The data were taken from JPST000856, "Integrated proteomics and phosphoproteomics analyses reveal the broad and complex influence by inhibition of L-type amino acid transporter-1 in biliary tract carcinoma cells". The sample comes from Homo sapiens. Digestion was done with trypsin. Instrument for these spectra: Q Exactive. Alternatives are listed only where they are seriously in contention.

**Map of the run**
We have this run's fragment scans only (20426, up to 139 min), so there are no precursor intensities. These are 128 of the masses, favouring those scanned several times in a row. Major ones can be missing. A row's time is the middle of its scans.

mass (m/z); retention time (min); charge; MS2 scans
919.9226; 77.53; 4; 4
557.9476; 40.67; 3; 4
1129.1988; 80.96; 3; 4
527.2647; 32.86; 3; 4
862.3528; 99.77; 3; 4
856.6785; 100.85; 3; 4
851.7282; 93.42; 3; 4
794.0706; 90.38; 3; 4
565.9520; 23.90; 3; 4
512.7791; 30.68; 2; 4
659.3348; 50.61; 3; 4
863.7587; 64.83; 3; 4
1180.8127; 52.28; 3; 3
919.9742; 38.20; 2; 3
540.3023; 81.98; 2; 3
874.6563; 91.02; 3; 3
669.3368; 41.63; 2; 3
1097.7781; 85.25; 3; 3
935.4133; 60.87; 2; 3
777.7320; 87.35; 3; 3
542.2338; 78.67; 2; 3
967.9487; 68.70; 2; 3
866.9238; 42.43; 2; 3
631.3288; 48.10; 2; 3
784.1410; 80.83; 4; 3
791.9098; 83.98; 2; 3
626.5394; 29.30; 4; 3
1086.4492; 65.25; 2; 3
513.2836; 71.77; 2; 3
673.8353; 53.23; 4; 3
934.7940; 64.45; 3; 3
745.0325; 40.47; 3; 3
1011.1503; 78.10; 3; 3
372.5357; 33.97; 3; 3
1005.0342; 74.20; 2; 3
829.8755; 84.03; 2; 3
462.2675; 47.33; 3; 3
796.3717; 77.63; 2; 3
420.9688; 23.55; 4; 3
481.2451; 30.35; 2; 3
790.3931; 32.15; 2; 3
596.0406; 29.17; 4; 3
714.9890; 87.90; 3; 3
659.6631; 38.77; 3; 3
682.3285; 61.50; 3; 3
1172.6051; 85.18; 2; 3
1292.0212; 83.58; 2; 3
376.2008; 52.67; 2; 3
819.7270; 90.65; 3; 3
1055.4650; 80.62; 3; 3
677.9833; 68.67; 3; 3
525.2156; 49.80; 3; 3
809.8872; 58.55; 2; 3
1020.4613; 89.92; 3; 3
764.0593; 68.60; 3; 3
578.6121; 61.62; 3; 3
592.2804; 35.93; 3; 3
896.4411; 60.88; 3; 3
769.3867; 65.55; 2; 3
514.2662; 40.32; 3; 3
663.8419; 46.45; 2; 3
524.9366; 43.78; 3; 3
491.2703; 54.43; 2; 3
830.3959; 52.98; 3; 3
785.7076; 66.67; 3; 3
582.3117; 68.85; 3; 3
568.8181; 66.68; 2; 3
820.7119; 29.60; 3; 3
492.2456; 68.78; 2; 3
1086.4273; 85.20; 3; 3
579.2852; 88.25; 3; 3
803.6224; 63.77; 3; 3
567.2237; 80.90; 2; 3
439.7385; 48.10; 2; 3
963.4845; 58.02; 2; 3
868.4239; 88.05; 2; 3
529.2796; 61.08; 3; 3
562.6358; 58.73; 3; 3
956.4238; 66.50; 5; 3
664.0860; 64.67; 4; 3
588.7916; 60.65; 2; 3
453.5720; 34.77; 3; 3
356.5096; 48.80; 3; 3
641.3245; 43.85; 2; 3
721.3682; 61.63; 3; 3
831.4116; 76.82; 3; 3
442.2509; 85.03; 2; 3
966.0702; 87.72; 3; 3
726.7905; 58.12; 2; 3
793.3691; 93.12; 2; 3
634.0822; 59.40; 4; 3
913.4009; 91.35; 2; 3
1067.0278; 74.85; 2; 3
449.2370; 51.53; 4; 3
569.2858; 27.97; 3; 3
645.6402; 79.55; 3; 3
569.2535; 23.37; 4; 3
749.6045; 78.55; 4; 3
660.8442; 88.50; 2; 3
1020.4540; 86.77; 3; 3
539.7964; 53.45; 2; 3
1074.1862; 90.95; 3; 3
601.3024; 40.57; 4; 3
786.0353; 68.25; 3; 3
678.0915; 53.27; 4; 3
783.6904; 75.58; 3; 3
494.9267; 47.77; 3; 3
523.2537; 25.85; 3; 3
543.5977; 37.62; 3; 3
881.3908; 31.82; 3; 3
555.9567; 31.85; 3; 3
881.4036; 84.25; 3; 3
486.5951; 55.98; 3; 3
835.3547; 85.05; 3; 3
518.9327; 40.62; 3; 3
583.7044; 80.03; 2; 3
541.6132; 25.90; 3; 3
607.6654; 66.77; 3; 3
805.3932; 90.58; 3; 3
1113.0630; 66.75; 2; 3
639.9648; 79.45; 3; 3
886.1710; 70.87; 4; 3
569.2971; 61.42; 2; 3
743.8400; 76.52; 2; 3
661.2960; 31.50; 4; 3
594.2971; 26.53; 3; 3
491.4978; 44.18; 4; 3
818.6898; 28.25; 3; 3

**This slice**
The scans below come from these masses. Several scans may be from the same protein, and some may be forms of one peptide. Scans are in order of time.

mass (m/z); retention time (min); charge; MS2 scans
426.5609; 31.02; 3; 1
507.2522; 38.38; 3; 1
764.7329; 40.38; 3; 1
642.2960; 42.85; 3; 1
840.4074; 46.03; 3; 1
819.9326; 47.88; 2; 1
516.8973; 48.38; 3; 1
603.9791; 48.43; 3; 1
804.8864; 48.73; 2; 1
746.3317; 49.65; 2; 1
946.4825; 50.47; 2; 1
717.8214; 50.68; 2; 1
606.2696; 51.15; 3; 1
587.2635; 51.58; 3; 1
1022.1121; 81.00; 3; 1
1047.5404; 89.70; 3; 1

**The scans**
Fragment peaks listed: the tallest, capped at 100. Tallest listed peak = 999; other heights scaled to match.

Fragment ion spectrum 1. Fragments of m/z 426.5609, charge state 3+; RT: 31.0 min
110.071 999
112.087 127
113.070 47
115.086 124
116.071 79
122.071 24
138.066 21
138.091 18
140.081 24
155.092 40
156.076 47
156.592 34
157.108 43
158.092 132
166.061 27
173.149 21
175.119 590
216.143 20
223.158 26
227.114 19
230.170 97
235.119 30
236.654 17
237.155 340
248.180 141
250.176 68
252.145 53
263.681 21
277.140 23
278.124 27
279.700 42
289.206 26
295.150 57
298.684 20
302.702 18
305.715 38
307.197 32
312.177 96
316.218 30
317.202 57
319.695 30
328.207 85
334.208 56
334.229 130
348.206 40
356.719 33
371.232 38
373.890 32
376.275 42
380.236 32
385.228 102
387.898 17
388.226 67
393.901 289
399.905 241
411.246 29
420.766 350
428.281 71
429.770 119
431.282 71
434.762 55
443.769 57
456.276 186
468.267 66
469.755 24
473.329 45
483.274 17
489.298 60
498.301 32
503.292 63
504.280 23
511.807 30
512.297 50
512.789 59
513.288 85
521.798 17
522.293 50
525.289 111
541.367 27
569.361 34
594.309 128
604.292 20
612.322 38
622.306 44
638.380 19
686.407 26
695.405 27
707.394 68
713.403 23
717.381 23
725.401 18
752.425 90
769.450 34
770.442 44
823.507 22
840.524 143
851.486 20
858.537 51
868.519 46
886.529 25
Annotated peaks: y1 +R (175.119); y2 +H (312.177); y2^2 (156.592); y3 +V (411.246); y4 +G (468.267); y5 +G (525.289); b1 +(+229.16)-S (317.202); b2^2 +R (237.155); y1-18 (157.108); y1-17 (158.092); y2-17 (295.150); y6-98 (594.309); y7-98 (707.394); b2-17 (456.276); b3-17 (569.361); b4-98^2 (328.207); b5-98^2 (356.719); b6-98 (769.450); b6-98^2 (385.228); b7-98 (868.519); b7-98^2 (434.762); b8-98^2 (503.292); a1 (289.206); precursor-98^3 (393.901); immonium H (110.071); immonium R-17 (112.087); tag ion (230.170)
Best candidate: (+229.16)-SRLS(+79.97)GGVHR
Probability: 0.99

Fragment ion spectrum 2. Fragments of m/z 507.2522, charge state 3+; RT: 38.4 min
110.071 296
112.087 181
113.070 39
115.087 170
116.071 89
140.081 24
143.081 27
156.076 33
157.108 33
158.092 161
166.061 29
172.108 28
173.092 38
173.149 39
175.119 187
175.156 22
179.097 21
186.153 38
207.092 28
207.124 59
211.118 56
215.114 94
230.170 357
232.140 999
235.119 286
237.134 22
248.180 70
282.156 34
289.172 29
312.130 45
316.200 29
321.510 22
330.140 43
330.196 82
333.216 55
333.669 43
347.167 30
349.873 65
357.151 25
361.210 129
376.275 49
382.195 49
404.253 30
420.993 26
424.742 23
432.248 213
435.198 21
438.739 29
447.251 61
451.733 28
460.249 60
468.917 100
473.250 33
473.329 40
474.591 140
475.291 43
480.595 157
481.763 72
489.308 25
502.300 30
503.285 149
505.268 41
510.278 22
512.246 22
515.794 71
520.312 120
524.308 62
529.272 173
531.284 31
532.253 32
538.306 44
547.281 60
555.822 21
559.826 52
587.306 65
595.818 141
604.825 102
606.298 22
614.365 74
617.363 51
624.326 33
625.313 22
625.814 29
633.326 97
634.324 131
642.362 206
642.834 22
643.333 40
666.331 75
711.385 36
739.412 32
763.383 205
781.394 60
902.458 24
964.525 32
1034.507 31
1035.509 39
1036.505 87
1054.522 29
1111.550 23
Annotated peaks: y1 +R (175.119); y2 +G (232.140); y3 +D (347.167); y4 +I (460.249); b1 +(+229.16)-M (361.210); b2 +A (432.248); b3 +A (503.285); b4^2 +R (330.196); b6^2 +PH (447.251); y1-18 (157.108); y1-17 (158.092); y2-17 (215.114); y3-17 (330.140); y5-98 (529.272); y6-98 (666.331); y6-98^2 (333.669); y7-98 (763.383); y7-98^2 (382.195); y10-98^2 (531.284); b4-17 (642.362); b5-17 (739.412); b6-17^2 (438.739); b7-98^2 (481.763); b8-98^2 (538.306); b9-98^2 (595.818); b10-98^2 (624.326); a1 (333.216); a2 (404.253); a3 (475.291); precursor-98^3 (474.591); int AA-28 (115.087); int AA (143.081); int PH-28 (207.124); int PH (235.119); immonium H (110.071); immonium R-17 (112.087); tag ion (230.170)
Best candidate: (+229.16)-MAARPHS(+79.97)IDGR
Probability: 0.99

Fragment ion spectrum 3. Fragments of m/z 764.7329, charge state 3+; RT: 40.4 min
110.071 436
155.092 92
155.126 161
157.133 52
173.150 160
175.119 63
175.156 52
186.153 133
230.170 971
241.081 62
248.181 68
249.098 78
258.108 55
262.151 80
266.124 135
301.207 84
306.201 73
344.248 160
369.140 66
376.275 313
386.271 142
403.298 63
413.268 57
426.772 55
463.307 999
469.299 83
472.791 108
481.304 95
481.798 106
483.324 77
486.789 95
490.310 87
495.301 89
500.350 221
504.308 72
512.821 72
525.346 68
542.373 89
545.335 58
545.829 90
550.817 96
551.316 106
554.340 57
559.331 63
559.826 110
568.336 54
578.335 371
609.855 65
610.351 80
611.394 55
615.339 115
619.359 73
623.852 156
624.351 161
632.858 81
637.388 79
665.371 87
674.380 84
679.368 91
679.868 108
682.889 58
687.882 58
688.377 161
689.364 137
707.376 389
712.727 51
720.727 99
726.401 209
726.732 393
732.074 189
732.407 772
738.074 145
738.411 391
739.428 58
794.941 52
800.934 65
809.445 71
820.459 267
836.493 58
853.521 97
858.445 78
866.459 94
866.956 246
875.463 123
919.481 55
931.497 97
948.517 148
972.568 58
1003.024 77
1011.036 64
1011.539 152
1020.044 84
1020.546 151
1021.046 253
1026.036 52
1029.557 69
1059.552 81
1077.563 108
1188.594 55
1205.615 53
Annotated peaks: y1 +K(+229.16) (376.275); y2 +S (463.307); y3 +D (578.335); y4 +E (707.376); y5 +L (820.459); y6 +Q (948.517); y7 +E (1077.563); y8 +Q (1205.615); b1 +(+229.16)-R (386.271); b2 +R (542.373); y4-18 (689.364); y6-17 (931.497); y7-18 (1059.552); y8-17 (1188.594); b2-17 (525.346); b3-98 (611.394); b3-98^2 (306.201); b5-98^2 (426.772); b6-98^2 (495.301); b7-98^2 (559.331); b8-98^2 (623.852); b9-98^2 (687.882); b12-98^2 (866.459); precursor-98^3 (732.074); immonium H (110.071); tag ion (230.170); b8-98^2 isotope (624.351)
Best candidate: (+229.16)-RRS(+79.97)LQHQEQLEDSK(+229.16)
Probability: 0.99

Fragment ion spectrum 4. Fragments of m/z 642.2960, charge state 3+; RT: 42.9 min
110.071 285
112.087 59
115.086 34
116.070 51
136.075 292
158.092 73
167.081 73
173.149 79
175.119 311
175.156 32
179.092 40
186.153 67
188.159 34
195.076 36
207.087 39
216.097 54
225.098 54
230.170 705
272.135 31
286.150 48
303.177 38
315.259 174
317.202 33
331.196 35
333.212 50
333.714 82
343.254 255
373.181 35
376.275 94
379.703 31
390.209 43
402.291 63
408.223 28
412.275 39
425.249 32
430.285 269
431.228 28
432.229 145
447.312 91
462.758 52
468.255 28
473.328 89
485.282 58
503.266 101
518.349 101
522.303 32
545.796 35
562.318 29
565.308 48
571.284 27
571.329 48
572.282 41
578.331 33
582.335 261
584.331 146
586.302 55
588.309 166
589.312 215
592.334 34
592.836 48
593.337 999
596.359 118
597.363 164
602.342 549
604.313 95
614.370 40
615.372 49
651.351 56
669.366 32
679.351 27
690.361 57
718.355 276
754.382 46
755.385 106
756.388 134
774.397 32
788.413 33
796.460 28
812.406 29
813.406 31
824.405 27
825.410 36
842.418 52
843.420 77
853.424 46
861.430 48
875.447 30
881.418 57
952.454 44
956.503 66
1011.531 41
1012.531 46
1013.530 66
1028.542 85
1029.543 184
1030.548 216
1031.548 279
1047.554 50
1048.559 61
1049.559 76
Annotated peaks: y1 +R (175.119); y4 +PVN (485.282); y5 +P (582.335); b1 +(+229.16)-S (317.202); b2 +D (432.229); b3 +A (503.266); b4 +T (604.313); b5 +N (718.355); b6 +Y (881.418); b7 +A (952.454); y1-17 (158.092); y2-17 (272.135); y4-17 (468.255); y5-17 (565.308); y6-98 (651.351); y7-98 (788.413); y8-98 (875.447); b4-18 (586.302); a5 (690.361); a6 (853.424); int PPVN (408.223); immonium H (110.071); immonium R-17 (112.087); immonium Y (136.075); tag ion (230.170)
Best candidate: (+229.16)-SDATNYASHS(+79.97)PPVNR
Probability: 0.60
Other contenders: (+229.16)-SDATNYAS(+79.97)HSPPVNR (prob. 0.40)
These differ only in where the modification sits.

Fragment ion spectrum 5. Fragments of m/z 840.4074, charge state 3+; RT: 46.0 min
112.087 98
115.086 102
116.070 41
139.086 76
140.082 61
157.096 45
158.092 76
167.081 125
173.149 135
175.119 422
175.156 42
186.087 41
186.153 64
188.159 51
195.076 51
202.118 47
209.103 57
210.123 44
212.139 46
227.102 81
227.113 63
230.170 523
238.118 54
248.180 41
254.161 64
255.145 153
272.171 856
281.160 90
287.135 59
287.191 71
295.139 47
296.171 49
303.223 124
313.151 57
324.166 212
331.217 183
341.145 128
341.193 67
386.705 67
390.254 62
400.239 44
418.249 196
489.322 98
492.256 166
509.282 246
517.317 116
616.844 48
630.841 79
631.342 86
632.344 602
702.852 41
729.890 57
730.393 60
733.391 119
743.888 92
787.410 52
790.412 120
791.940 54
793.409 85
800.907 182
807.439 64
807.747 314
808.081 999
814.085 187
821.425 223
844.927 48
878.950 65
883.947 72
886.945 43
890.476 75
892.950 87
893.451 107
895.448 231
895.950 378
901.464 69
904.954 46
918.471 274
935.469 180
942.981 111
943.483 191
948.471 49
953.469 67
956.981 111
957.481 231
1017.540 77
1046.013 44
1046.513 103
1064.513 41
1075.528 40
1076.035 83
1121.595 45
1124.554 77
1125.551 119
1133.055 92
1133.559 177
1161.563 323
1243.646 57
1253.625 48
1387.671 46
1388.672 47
Annotated peaks: y1 +R (175.119); y2 +P (272.171); b1 +(+229.16)-T (331.217); b2 +S (418.249); b3 +V (517.317); b4 +D (632.344); b5 +T (733.391); b6 +G (790.412); b7 +Q (918.471); b8 +V (1017.540); b10^2 +SR (630.841); b12^2 +PE (743.888); b13^2 +N (800.907); b15^2 +PS (892.950); b16^2 +Q (956.981); y1-17 (158.092); y2-18 (254.161); y2-17 (255.145); y3-98 (341.193); y5-98 (509.282); y8-98 (821.425); y9-98 (935.469); y10-98 (1064.513); y11-98 (1161.563); y13-98^2 (702.852); y16-98^2 (844.927); y17-98^2 (895.448); y20-98^2 (1046.013); b2-18 (400.239); b10-17 (1243.646); b15-18^2 (883.947); b16-17^2 (948.471); b19-98^2 (1075.528); a1 (303.223); a2 (390.254); a3 (489.322); a7 (890.476); precursor-98^3 (807.747); int GQ (186.087); int PE (227.102); int TGQ (287.135); int PSQ-18 (295.139); int PSQ (313.151); int PEN (341.145); immonium R-17 (112.087); tag ion (230.170); b10^2 isotope (631.342); b15^2 isotope (893.451); y17-98^2 isotope (895.950); b16^2 isotope (957.481); y20-98^2 isotope (1046.513); b19-98^2 isotope (1076.035)
Best candidate: (+229.16)-TSVDTGQVSRPENPSQPAS(+79.97)PR
Probability: 0.95

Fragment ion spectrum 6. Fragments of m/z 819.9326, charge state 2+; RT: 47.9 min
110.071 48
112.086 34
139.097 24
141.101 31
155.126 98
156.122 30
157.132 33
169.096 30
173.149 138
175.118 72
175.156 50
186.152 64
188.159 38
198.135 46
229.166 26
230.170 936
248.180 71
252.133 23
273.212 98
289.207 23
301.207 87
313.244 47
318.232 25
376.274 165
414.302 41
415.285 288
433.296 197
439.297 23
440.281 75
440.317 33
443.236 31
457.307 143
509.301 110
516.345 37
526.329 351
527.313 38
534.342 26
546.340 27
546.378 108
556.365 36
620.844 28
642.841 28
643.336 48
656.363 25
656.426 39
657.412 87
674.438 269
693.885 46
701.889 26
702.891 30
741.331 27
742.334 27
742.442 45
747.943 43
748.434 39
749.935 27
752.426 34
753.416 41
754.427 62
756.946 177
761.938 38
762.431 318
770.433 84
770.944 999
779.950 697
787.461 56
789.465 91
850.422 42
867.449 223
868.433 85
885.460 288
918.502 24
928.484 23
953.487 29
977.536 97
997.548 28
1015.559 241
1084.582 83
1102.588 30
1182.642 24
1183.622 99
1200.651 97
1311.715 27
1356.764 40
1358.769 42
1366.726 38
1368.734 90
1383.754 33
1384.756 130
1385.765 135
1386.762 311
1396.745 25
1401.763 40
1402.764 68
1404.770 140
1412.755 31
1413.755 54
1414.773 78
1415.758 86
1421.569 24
Annotated peaks: y1 +K(+229.16) (376.274); y2 +G (433.296); y3 +L (546.378); y4 +Q (674.438); y5 +D (789.465); y6 +E (918.502); y7 +P (1015.559); b1 +(+229.16)-A (301.207); b2 +R (457.307); y2-18 (415.285); y4-18 (656.426); y4-17 (657.412); y7-18 (997.548); y8-98 (1084.582); y9-98^2 (620.844); b2-18 (439.297); b2-17 (440.281); b3-98 (526.329); b5-98 (752.426); b6-98 (867.449); a1 (273.212); precursor-98^2 (770.944); immonium R-17 (112.086); tag ion (230.170)
Best candidate: (+229.16)-ARS(+79.97)PEDQLGK(+229.16)
Probability: 0.99

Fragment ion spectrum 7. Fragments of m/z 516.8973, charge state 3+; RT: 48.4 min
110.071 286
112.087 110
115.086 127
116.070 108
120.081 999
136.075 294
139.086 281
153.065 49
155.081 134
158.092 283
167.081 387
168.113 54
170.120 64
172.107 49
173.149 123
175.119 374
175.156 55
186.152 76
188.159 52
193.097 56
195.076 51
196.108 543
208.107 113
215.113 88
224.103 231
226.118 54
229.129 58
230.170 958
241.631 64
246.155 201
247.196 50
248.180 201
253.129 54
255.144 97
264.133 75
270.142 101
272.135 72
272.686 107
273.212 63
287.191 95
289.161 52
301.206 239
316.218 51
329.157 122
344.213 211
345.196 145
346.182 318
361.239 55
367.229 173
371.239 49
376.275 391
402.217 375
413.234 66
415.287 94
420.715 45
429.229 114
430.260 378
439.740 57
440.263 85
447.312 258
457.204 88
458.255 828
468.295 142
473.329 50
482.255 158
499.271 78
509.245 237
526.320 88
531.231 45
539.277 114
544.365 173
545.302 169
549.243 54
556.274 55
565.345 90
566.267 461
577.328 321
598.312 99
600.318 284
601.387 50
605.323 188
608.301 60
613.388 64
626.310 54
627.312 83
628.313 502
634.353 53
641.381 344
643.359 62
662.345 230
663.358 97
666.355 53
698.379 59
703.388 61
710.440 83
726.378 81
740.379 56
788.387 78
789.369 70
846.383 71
Annotated peaks: y1 +R (175.119); y3 +GG (289.161); y4 +G (346.182); y5 +Y (509.245); y6 +G (566.267); b1 +(+229.16)-G (287.191); b2 +G (344.213); b3 +N (458.255); b4 +F (605.323); b5 +G (662.345); y1-17 (158.092); y2-17 (215.113); y3-17 (272.135); y4-17 (329.157); y6-17 (549.243); y9-98 (789.369); y10-98 (846.383); b7-98 (788.387); a2 (316.218); a3 (430.260); a4 (577.328); a5 (634.353); immonium R-17 (112.087); immonium F (120.081); immonium Y (136.075); tag ion (230.170)
Best candidate: (+229.16)-GGNFGGS(+79.97)PGYGGGR
Probability: 0.99

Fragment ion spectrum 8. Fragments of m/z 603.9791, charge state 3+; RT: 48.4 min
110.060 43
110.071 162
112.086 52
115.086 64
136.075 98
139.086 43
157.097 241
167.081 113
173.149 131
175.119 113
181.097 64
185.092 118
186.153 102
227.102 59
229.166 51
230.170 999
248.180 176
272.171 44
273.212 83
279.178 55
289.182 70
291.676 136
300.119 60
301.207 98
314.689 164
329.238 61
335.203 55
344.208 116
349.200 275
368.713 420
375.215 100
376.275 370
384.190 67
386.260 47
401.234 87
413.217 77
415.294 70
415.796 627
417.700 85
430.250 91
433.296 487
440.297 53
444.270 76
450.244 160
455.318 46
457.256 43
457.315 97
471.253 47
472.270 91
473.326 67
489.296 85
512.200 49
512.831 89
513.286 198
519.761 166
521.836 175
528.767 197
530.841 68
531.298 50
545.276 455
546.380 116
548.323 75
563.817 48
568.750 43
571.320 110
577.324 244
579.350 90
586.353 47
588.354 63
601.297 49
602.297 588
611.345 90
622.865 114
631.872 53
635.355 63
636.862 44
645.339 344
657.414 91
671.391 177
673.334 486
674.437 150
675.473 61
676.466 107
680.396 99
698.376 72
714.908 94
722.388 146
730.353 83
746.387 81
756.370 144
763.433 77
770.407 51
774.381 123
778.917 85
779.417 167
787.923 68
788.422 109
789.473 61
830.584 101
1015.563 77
Against scan 6, the neutral mass is about 171.06 Da heavier. Recurring here: that scan's y1, y2, y3, y4, y5 and y7. Moved by the same mass: that scan's b1 to 472.270 (b3 here).
Annotated peaks: y1 +K(+229.16) (376.275); y2 +G (433.296); y3 +L (546.380); y4 +Q (674.437); y5 +D (789.473); y7 +PE (1015.563); b2 +(+229.16)-GN (401.234); b3 +A (472.270); b4^2 +R (314.689); b8^2 (568.750); y4-17 (657.414); b4-17 (611.345); b5-98^2 (349.200); b8-98^2 (519.761); precursor-98^3 (571.320); immonium R-17 (112.086); tag ion (230.170)
Best candidate: (+229.16)-GNARS(+79.97)PEDQLGK(+229.16)
Probability: 0.99

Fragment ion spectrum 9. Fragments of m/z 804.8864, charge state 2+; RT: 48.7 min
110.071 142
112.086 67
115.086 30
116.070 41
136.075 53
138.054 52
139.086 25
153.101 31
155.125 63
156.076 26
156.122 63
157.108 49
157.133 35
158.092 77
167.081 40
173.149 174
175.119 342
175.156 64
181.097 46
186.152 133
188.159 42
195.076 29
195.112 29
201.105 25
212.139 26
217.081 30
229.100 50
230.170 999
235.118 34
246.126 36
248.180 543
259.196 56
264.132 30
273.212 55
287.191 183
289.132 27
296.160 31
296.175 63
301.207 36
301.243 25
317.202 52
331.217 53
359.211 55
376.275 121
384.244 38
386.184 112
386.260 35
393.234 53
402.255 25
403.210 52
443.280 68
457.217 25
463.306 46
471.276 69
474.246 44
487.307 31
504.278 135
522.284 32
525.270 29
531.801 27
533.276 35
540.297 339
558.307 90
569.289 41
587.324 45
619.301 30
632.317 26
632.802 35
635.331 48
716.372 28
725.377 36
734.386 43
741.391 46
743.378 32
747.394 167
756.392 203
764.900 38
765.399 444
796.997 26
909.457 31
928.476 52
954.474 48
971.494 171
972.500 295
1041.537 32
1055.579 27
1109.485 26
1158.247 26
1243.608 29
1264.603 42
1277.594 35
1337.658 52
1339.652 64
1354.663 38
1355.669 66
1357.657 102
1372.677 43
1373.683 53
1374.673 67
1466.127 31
Annotated peaks: y1 +R (175.119); y3 +PM (403.210); y4 +A (474.246); y9 (971.494); b1 +(+229.16)-G (287.191); b2 +P (384.244); b3 +S (471.276); y1-18 (157.108); y1-17 (158.092); y2-17 (289.132); y3-17 (386.184); y4-17 (457.217); y9-17 (954.474); b4-98 (540.297); a1 (259.196); a3 (443.280); int PPT (296.160); int PPTTTA (569.289); immonium R-17 (112.086); tag ion (230.170)
Best candidate: (+229.16)-GPSS(+79.97)PPTTTAPMR
Probability: 0.98

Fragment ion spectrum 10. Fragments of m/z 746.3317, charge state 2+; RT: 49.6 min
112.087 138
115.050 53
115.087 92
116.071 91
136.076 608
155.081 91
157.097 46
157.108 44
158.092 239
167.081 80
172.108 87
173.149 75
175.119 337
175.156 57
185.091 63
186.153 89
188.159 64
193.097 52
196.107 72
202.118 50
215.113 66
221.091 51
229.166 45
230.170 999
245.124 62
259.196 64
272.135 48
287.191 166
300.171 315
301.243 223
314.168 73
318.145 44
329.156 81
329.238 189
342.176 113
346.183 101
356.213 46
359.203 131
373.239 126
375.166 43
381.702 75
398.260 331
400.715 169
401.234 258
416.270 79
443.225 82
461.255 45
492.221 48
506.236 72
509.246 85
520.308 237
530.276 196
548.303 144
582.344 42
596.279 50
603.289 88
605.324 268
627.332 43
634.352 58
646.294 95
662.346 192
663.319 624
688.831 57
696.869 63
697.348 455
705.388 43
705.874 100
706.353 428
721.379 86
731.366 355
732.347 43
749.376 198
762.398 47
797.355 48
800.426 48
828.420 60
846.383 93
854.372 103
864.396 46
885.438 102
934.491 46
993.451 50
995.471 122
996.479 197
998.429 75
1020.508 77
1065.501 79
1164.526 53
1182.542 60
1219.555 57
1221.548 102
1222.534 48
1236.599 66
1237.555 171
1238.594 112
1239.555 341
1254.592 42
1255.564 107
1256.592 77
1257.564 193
Relative to scan 7, the neutral mass is about 57.02 Da lighter. Shared peaks include that scan's b1, y1, y4 and y5. Moved by the same mass: that scan's b3 to 401.234 (b2 here), b4 to 548.303 (b3 here), b5 to 605.324 (b4 here).
Annotated peaks: y1 +R (175.119); y4 +GGG (346.183); y5 +Y (509.246); y7 +PG (663.319); b1 +(+229.16)-G (287.191); b2 +N (401.234); b3 +F (548.303); b4 +G (605.324); b5 +G (662.346); y1-18 (157.108); y1-17 (158.092); y2-17 (215.113); y3-17 (272.135); y4-17 (329.156); y5-17 (492.221); y7-17 (646.294); y8-98 (732.347); y10-98 (846.383); y11-98 (993.451); b6-98 (731.366); b7-98 (828.420); b8-98 (885.438); a1 (259.196); a2 (373.239); a3 (520.308); a5 (634.352); precursor-98^2 (697.348); int PGY (318.145); int PGYG (375.166); immonium R-17 (112.087); immonium Y (136.076); tag ion (230.170)
Best candidate: (+229.16)-GNFGGS(+79.97)PGYGGGR
Probability: 0.99

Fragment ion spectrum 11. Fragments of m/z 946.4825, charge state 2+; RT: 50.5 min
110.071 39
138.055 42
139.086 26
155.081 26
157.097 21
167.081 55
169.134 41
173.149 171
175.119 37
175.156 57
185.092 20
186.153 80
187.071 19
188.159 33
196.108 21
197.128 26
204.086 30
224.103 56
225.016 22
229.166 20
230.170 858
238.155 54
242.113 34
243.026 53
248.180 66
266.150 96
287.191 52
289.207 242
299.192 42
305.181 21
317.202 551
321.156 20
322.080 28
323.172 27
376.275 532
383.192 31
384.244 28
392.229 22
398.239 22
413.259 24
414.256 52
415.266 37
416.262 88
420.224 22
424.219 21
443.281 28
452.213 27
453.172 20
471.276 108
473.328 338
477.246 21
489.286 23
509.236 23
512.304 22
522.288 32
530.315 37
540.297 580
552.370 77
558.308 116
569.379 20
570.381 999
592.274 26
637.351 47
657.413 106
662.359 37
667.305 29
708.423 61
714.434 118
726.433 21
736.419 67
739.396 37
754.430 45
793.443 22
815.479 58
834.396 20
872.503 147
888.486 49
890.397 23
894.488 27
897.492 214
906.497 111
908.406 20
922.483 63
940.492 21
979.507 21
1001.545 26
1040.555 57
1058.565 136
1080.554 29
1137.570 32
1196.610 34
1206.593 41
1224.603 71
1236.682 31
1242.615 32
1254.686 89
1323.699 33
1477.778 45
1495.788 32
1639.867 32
Annotated peaks: y1 +K(+229.16) (376.275); y2 +P (473.328); y3 +P (570.381); y4 +S (657.413); y5 +G (714.434); y6 +T (815.479); y7 +G (872.503); y8 +E (1001.545); y9 +G (1058.565); y11 +PV (1254.686); b1 +(+229.16)-S (317.202); b2 +P (414.256); b3 +G (471.276); b6 +S(+79.97)PV (834.396); y3-18 (552.370); y9-18 (1040.555); y11-18 (1236.682); y12-98 (1323.699); y12-98^2 (662.359); y14-98 (1477.778); y14-98^2 (739.396); b4-98 (540.297); b5-98 (637.351); b6-98 (736.419); b7-98 (793.443); b8-98 (922.483); b9-98 (979.507); b10-98 (1080.554); b11-98 (1137.570); b12-98 (1224.603); a1 (289.207); a3 (443.281); precursor-98^2 (897.492); int PG (155.081); int VG (157.097); int SP-18 (167.081); int PV-28 (169.134); int SP (185.092); int GE (187.071); int PV (197.128); int GSP-18 (224.103); int GSP (242.113); int PGS(+79.97) (322.080); int PVGE (383.192); tag ion (230.170)
Best candidate: (+229.16)-SPGS(+79.97)PVGEGTGSPPK(+229.16)
Probability: 0.99

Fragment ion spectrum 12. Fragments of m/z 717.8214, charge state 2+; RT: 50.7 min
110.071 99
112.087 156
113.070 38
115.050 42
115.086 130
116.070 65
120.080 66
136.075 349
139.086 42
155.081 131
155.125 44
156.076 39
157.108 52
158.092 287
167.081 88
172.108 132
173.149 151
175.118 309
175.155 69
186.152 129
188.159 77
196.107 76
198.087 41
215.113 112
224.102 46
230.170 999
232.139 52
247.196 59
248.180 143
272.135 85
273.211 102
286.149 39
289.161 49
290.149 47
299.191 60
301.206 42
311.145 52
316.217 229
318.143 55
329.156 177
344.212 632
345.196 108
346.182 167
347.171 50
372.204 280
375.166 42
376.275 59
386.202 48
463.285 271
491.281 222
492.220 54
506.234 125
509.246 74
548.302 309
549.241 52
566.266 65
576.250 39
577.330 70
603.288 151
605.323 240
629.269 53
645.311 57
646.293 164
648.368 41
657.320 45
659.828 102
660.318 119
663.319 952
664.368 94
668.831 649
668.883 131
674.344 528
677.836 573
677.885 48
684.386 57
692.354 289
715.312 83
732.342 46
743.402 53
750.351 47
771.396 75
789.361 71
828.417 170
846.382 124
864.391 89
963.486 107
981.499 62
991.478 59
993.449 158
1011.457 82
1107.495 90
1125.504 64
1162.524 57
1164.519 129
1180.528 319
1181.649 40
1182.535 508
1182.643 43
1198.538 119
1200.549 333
Relative to scan 10, this peptide measures about 57.02 Da lighter. Shared peaks include that scan's y1, y4, y5 and y7. Shifted by that mass: scan 10's b2 to 344.212 (b1 here), b3 to 491.281 (b2 here), b4 to 548.302 (b3 here), b5 to 605.323 (b4 here).
Annotated peaks: y1 +R (175.118); y2 +G (232.139); y3 +G (289.161); y4 +G (346.182); y5 +Y (509.246); y6 +G (566.266); y7 +P (663.319); b1 +(+229.16)-N (344.212); b2 +F (491.281); b3 +G (548.302); b4 +G (605.323); y1-18 (157.108); y1-17 (158.092); y2-17 (215.113); y3-17 (272.135); y4-17 (329.156); y5-17 (492.220); y6-17 (549.241); y7-17 (646.293); y8-98 (732.342); y9-98 (789.361); y10-98 (846.382); y11-98 (993.449); b5-98 (674.344); b6-98 (771.396); b7-98 (828.417); b8-98 (991.478); a1 (316.217); a2 (463.285); a4 (577.330); precursor-98^2 (668.831); int GG (115.050); int PG (155.081); int PGY (318.143); int PGYG (375.166); immonium R-17 (112.087); immonium F (120.080); immonium Y (136.075); tag ion (230.170)
Best candidate: (+229.16)-NFGGS(+79.97)PGYGGGR
Probability: 0.99

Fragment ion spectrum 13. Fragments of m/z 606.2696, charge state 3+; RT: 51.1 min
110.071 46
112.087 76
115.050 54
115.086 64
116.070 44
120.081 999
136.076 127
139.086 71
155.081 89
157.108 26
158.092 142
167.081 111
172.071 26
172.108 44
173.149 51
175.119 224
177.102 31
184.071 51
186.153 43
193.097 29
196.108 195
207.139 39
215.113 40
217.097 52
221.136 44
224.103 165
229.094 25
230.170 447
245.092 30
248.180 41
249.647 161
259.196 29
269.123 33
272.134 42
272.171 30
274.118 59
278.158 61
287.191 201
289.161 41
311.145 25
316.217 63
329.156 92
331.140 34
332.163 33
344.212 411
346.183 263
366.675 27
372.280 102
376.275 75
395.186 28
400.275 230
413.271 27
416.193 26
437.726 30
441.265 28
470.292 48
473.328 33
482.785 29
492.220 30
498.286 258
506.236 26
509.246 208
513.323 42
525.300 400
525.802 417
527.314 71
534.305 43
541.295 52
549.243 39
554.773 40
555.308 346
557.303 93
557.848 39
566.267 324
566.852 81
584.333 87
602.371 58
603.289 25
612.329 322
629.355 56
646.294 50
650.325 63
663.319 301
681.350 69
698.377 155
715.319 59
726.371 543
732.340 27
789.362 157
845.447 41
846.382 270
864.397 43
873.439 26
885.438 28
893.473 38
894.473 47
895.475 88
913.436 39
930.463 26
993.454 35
Compared with scan 7, the neutral mass is about 268.12 Da heavier. Shared peaks include scan 7's b1, b2, y1, y3, y4, y5 and y6. Shifted by that mass: scan 7's b3 to 726.371 (b7 here), b4 to 873.439 (b8 here), b5 to 930.463 (b9 here).
Annotated peaks: y1 +R (175.119); y3 +GG (289.161); y4 +G (346.183); y5 +Y (509.246); y6 +G (566.267); y7 +P (663.319); y7^2 (332.163); b1 +(+229.16)-G (287.191); b2 +G (344.212); b3 +P (441.265); b4 +G (498.286); b5 +G (555.308); b6 +G (612.329); b7 +N (726.371); b8 +F (873.439); b9 +G (930.463); y1-18 (157.108); y1-17 (158.092); y2-17 (215.113); y3-17 (272.134); y4-17 (329.156); y5-17 (492.220); y6-17 (549.243); y7-17 (646.294); y8-98 (732.340); y8-98^2 (366.675); y9-98 (789.362); y9-98^2 (395.186); y10-98 (846.382); y11-98 (993.454); b9-17 (913.436); a1 (259.196); a2 (316.217); a3 (413.271); a4 (470.292); a5 (527.314); a6 (584.333); a7 (698.377); a8 (845.447); int GG (115.050); int GP (155.081); int GN (172.071); int GGN (229.094); int GPGG (269.123); immonium R-17 (112.087); immonium F (120.081); immonium Y (136.076); tag ion (230.170)
Best candidate: (+229.16)-GGPGGGNFGGS(+79.97)PGYGGGR
Probability: 0.99

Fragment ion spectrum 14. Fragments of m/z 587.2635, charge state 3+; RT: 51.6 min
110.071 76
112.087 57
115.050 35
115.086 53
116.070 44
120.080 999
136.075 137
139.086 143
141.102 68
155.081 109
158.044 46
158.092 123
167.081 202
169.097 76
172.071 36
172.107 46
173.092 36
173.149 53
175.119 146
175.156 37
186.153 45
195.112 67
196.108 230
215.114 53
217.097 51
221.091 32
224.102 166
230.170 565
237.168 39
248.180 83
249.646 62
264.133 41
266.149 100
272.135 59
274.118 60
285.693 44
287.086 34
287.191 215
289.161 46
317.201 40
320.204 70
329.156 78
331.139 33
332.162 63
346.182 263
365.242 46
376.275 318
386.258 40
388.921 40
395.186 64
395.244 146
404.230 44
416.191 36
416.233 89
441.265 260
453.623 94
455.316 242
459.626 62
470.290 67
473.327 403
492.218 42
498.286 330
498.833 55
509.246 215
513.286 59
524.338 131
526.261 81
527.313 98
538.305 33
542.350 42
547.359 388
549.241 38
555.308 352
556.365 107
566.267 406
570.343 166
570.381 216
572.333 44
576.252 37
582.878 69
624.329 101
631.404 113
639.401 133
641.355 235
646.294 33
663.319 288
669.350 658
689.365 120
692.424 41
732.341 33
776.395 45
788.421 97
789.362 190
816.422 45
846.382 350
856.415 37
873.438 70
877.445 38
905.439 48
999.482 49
Compared with scan 13, the neutral mass is about 57.02 Da lighter. Shared peaks include that scan's b1, y1, y3, y4, y5, y6, y7 and y7^2. Shifted by that mass: scan 13's b4 to 441.265 (b3 here), b5 to 498.286 (b4 here), b6 to 555.308 (b5 here), b7 to 669.350 (b6 here), b8 to 816.422 (b7 here).
Annotated peaks: y1 +R (175.119); y3 +GG (289.161); y4 +G (346.182); y5 +Y (509.246); y6 +G (566.267); y7 +P (663.319); y7^2 (332.162); b1 +(+229.16)-G (287.191); b3 +PG (441.265); b4 +G (498.286); b5 +G (555.308); b6 +N (669.350); b7 +F (816.422); b8 +G (873.438); y1-17 (158.092); y2-17 (215.114); y3-17 (272.135); y4-17 (329.156); y5-17 (492.218); y6-17 (549.241); y7-17 (646.294); y8-98 (732.341); y9-98 (789.362); y9-98^2 (395.186); y10-98 (846.382); b8-17 (856.415); b10-98 (999.482); a4 (470.290); a5 (527.313); a6 (641.355); a7 (788.421); int GG (115.050); int PG (155.081); int GN (172.071); int GY (221.091); immonium R-17 (112.087); immonium F (120.080); immonium Y (136.075); tag ion (230.170)
Best candidate: (+229.16)-GPGGGNFGGS(+79.97)PGYGGGR
Probability: 0.99

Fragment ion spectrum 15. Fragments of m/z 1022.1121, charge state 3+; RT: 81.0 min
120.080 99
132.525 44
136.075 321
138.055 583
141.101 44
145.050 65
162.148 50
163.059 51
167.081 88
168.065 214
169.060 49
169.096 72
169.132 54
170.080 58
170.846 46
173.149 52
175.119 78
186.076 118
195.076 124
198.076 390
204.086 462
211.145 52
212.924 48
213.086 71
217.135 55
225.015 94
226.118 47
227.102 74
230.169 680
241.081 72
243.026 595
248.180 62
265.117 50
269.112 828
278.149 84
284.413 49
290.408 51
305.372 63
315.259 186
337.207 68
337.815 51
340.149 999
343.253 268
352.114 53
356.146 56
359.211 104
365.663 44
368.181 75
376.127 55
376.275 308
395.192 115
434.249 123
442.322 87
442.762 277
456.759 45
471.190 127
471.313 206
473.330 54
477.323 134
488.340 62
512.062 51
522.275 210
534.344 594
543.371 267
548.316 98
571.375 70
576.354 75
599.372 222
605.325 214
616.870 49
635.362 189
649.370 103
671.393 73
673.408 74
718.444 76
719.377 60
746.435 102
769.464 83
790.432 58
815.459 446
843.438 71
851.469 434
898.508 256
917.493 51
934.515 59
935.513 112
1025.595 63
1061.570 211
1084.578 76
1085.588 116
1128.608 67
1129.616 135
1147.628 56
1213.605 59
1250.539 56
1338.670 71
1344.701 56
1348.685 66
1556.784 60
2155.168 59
Annotated peaks: y1 +K(+229.16) (376.275); y2 +T (477.323); y3 +G (534.344); b1 +(+229.16)-L (343.253); b2 +Q (471.313); b3 +Q (599.372); b4 +F (746.435); b5-98 (815.459); b7-98 (1025.595); a1 (315.259); a3 (571.375); a4 (718.444); immonium F (120.080); immonium Y (136.075); tag ion (230.169)
Best candidate: (+229.16)-LQQFS(+79.97)PLS(+79.97)DYEGQEEEM(+15.99)NGTK(+229.16)
Probability: 0.55
Other contenders: (+229.16)-LQQFS(+79.97)PLSDY(+79.97)EGQEEEM(+15.99)NGTK(+229.16) (prob. 0.35)
These differ only in where the modification sits.

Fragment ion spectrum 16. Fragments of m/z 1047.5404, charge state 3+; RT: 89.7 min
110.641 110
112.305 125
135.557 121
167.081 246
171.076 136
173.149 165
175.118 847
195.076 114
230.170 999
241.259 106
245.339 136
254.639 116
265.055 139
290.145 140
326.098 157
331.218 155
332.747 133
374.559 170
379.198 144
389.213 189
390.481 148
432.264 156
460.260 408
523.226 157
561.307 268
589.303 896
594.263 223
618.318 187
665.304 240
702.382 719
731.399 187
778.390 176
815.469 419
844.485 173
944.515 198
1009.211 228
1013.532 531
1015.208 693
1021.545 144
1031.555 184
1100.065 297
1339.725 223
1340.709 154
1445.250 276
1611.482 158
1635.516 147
Annotated peaks: y1 +R (175.118); y2 +D (290.145); y3 +V (389.213); y5 +QT (618.318); y6 +I (731.399); y7 +I (844.485); b1 +(+229.16)-T (331.218); b2 +E (460.260); b3 +E (589.303); b4 +L (702.382); b5 +I (815.469); b6 +E (944.515); b7 +S (1031.555); b7-18 (1013.532); b16-98^2 (1100.065); a2 (432.264); a3 (561.307); tag ion (230.170)
Best candidate: (+229.16)-TEELIESPK(+229.16)LESS(+79.97)EGEIIQTVDR
Probability: 0.45
Other contenders: (+229.16)-TEELIESPK(+229.16)LES(+79.97)SEGEIIQTVDR (prob. 0.40); (+229.16)-TEELIES(+79.97)PK(+229.16)LESSEGEIIQTVDR (prob. 0.15)
These differ only in where the modification sits.

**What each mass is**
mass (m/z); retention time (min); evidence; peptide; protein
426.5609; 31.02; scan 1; (+229.16)-SRLS(+79.97)GGVHR; PDZD2
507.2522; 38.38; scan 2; (+229.16)-MAARPHS(+79.97)IDGR; HNRNPA2B1
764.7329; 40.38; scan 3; (+229.16)-RRS(+79.97)LQHQEQLEDSK(+229.16); PIMREG
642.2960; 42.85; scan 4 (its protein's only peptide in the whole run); (+229.16)-SDATNYASHS(+79.97)PPVNR (site uncertain); STAMBPL1 (rests on one peptide)
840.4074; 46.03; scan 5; (+229.16)-TSVDTGQVSRPENPSQPAS(+79.97)PR; PDZD2
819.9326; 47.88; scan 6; (+229.16)-ARS(+79.97)PEDQLGK(+229.16); TASOR
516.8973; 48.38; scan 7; (+229.16)-GGNFGGS(+79.97)PGYGGGR; HNRNPA2B1
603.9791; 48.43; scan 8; (+229.16)-GNARS(+79.97)PEDQLGK(+229.16); TASOR
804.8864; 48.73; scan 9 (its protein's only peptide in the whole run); (+229.16)-GPSS(+79.97)PPTTTAPMR; MCM9 (rests on one peptide)
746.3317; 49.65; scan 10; (+229.16)-GNFGGS(+79.97)PGYGGGR; HNRNPA2B1
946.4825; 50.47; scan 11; (+229.16)-SPGS(+79.97)PVGEGTGSPPK(+229.16); ADD1
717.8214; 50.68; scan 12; (+229.16)-NFGGS(+79.97)PGYGGGR; HNRNPA2B1
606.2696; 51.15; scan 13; (+229.16)-GGPGGGNFGGS(+79.97)PGYGGGR; HNRNPA2B1
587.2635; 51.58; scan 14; (+229.16)-GPGGGNFGGS(+79.97)PGYGGGR; HNRNPA2B1
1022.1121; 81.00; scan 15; (+229.16)-LQQFS(+79.97)PLS(+79.97)DYEGQEEEM(+15.99)NGTK(+229.16) (site uncertain); TASOR
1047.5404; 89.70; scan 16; (+229.16)-TEELIESPK(+229.16)LESS(+79.97)EGEIIQTVDR (site uncertain); SCAF11

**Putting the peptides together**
- Scans 1 and 5: 2 peptides of PDZ domain-containing protein 2 (PDZD2, O15018). These scans cover residues 503-511 and 1252-1272 of its 2839 residues.
- Scans 2, 7, 10, 12, 13 and 14: 6 peptides of Heterogeneous nuclear ribonucleoproteins A2/B1 (HNRNPA2B1, P22626). These scans cover residues 79-89 and 249-266 of its 353 residues.
- Scans 6, 8 and 15: 3 peptides of Protein TASOR (TASOR, Q9UK61). These scans cover residues 629-649 and 923-934 of its 1670 residues.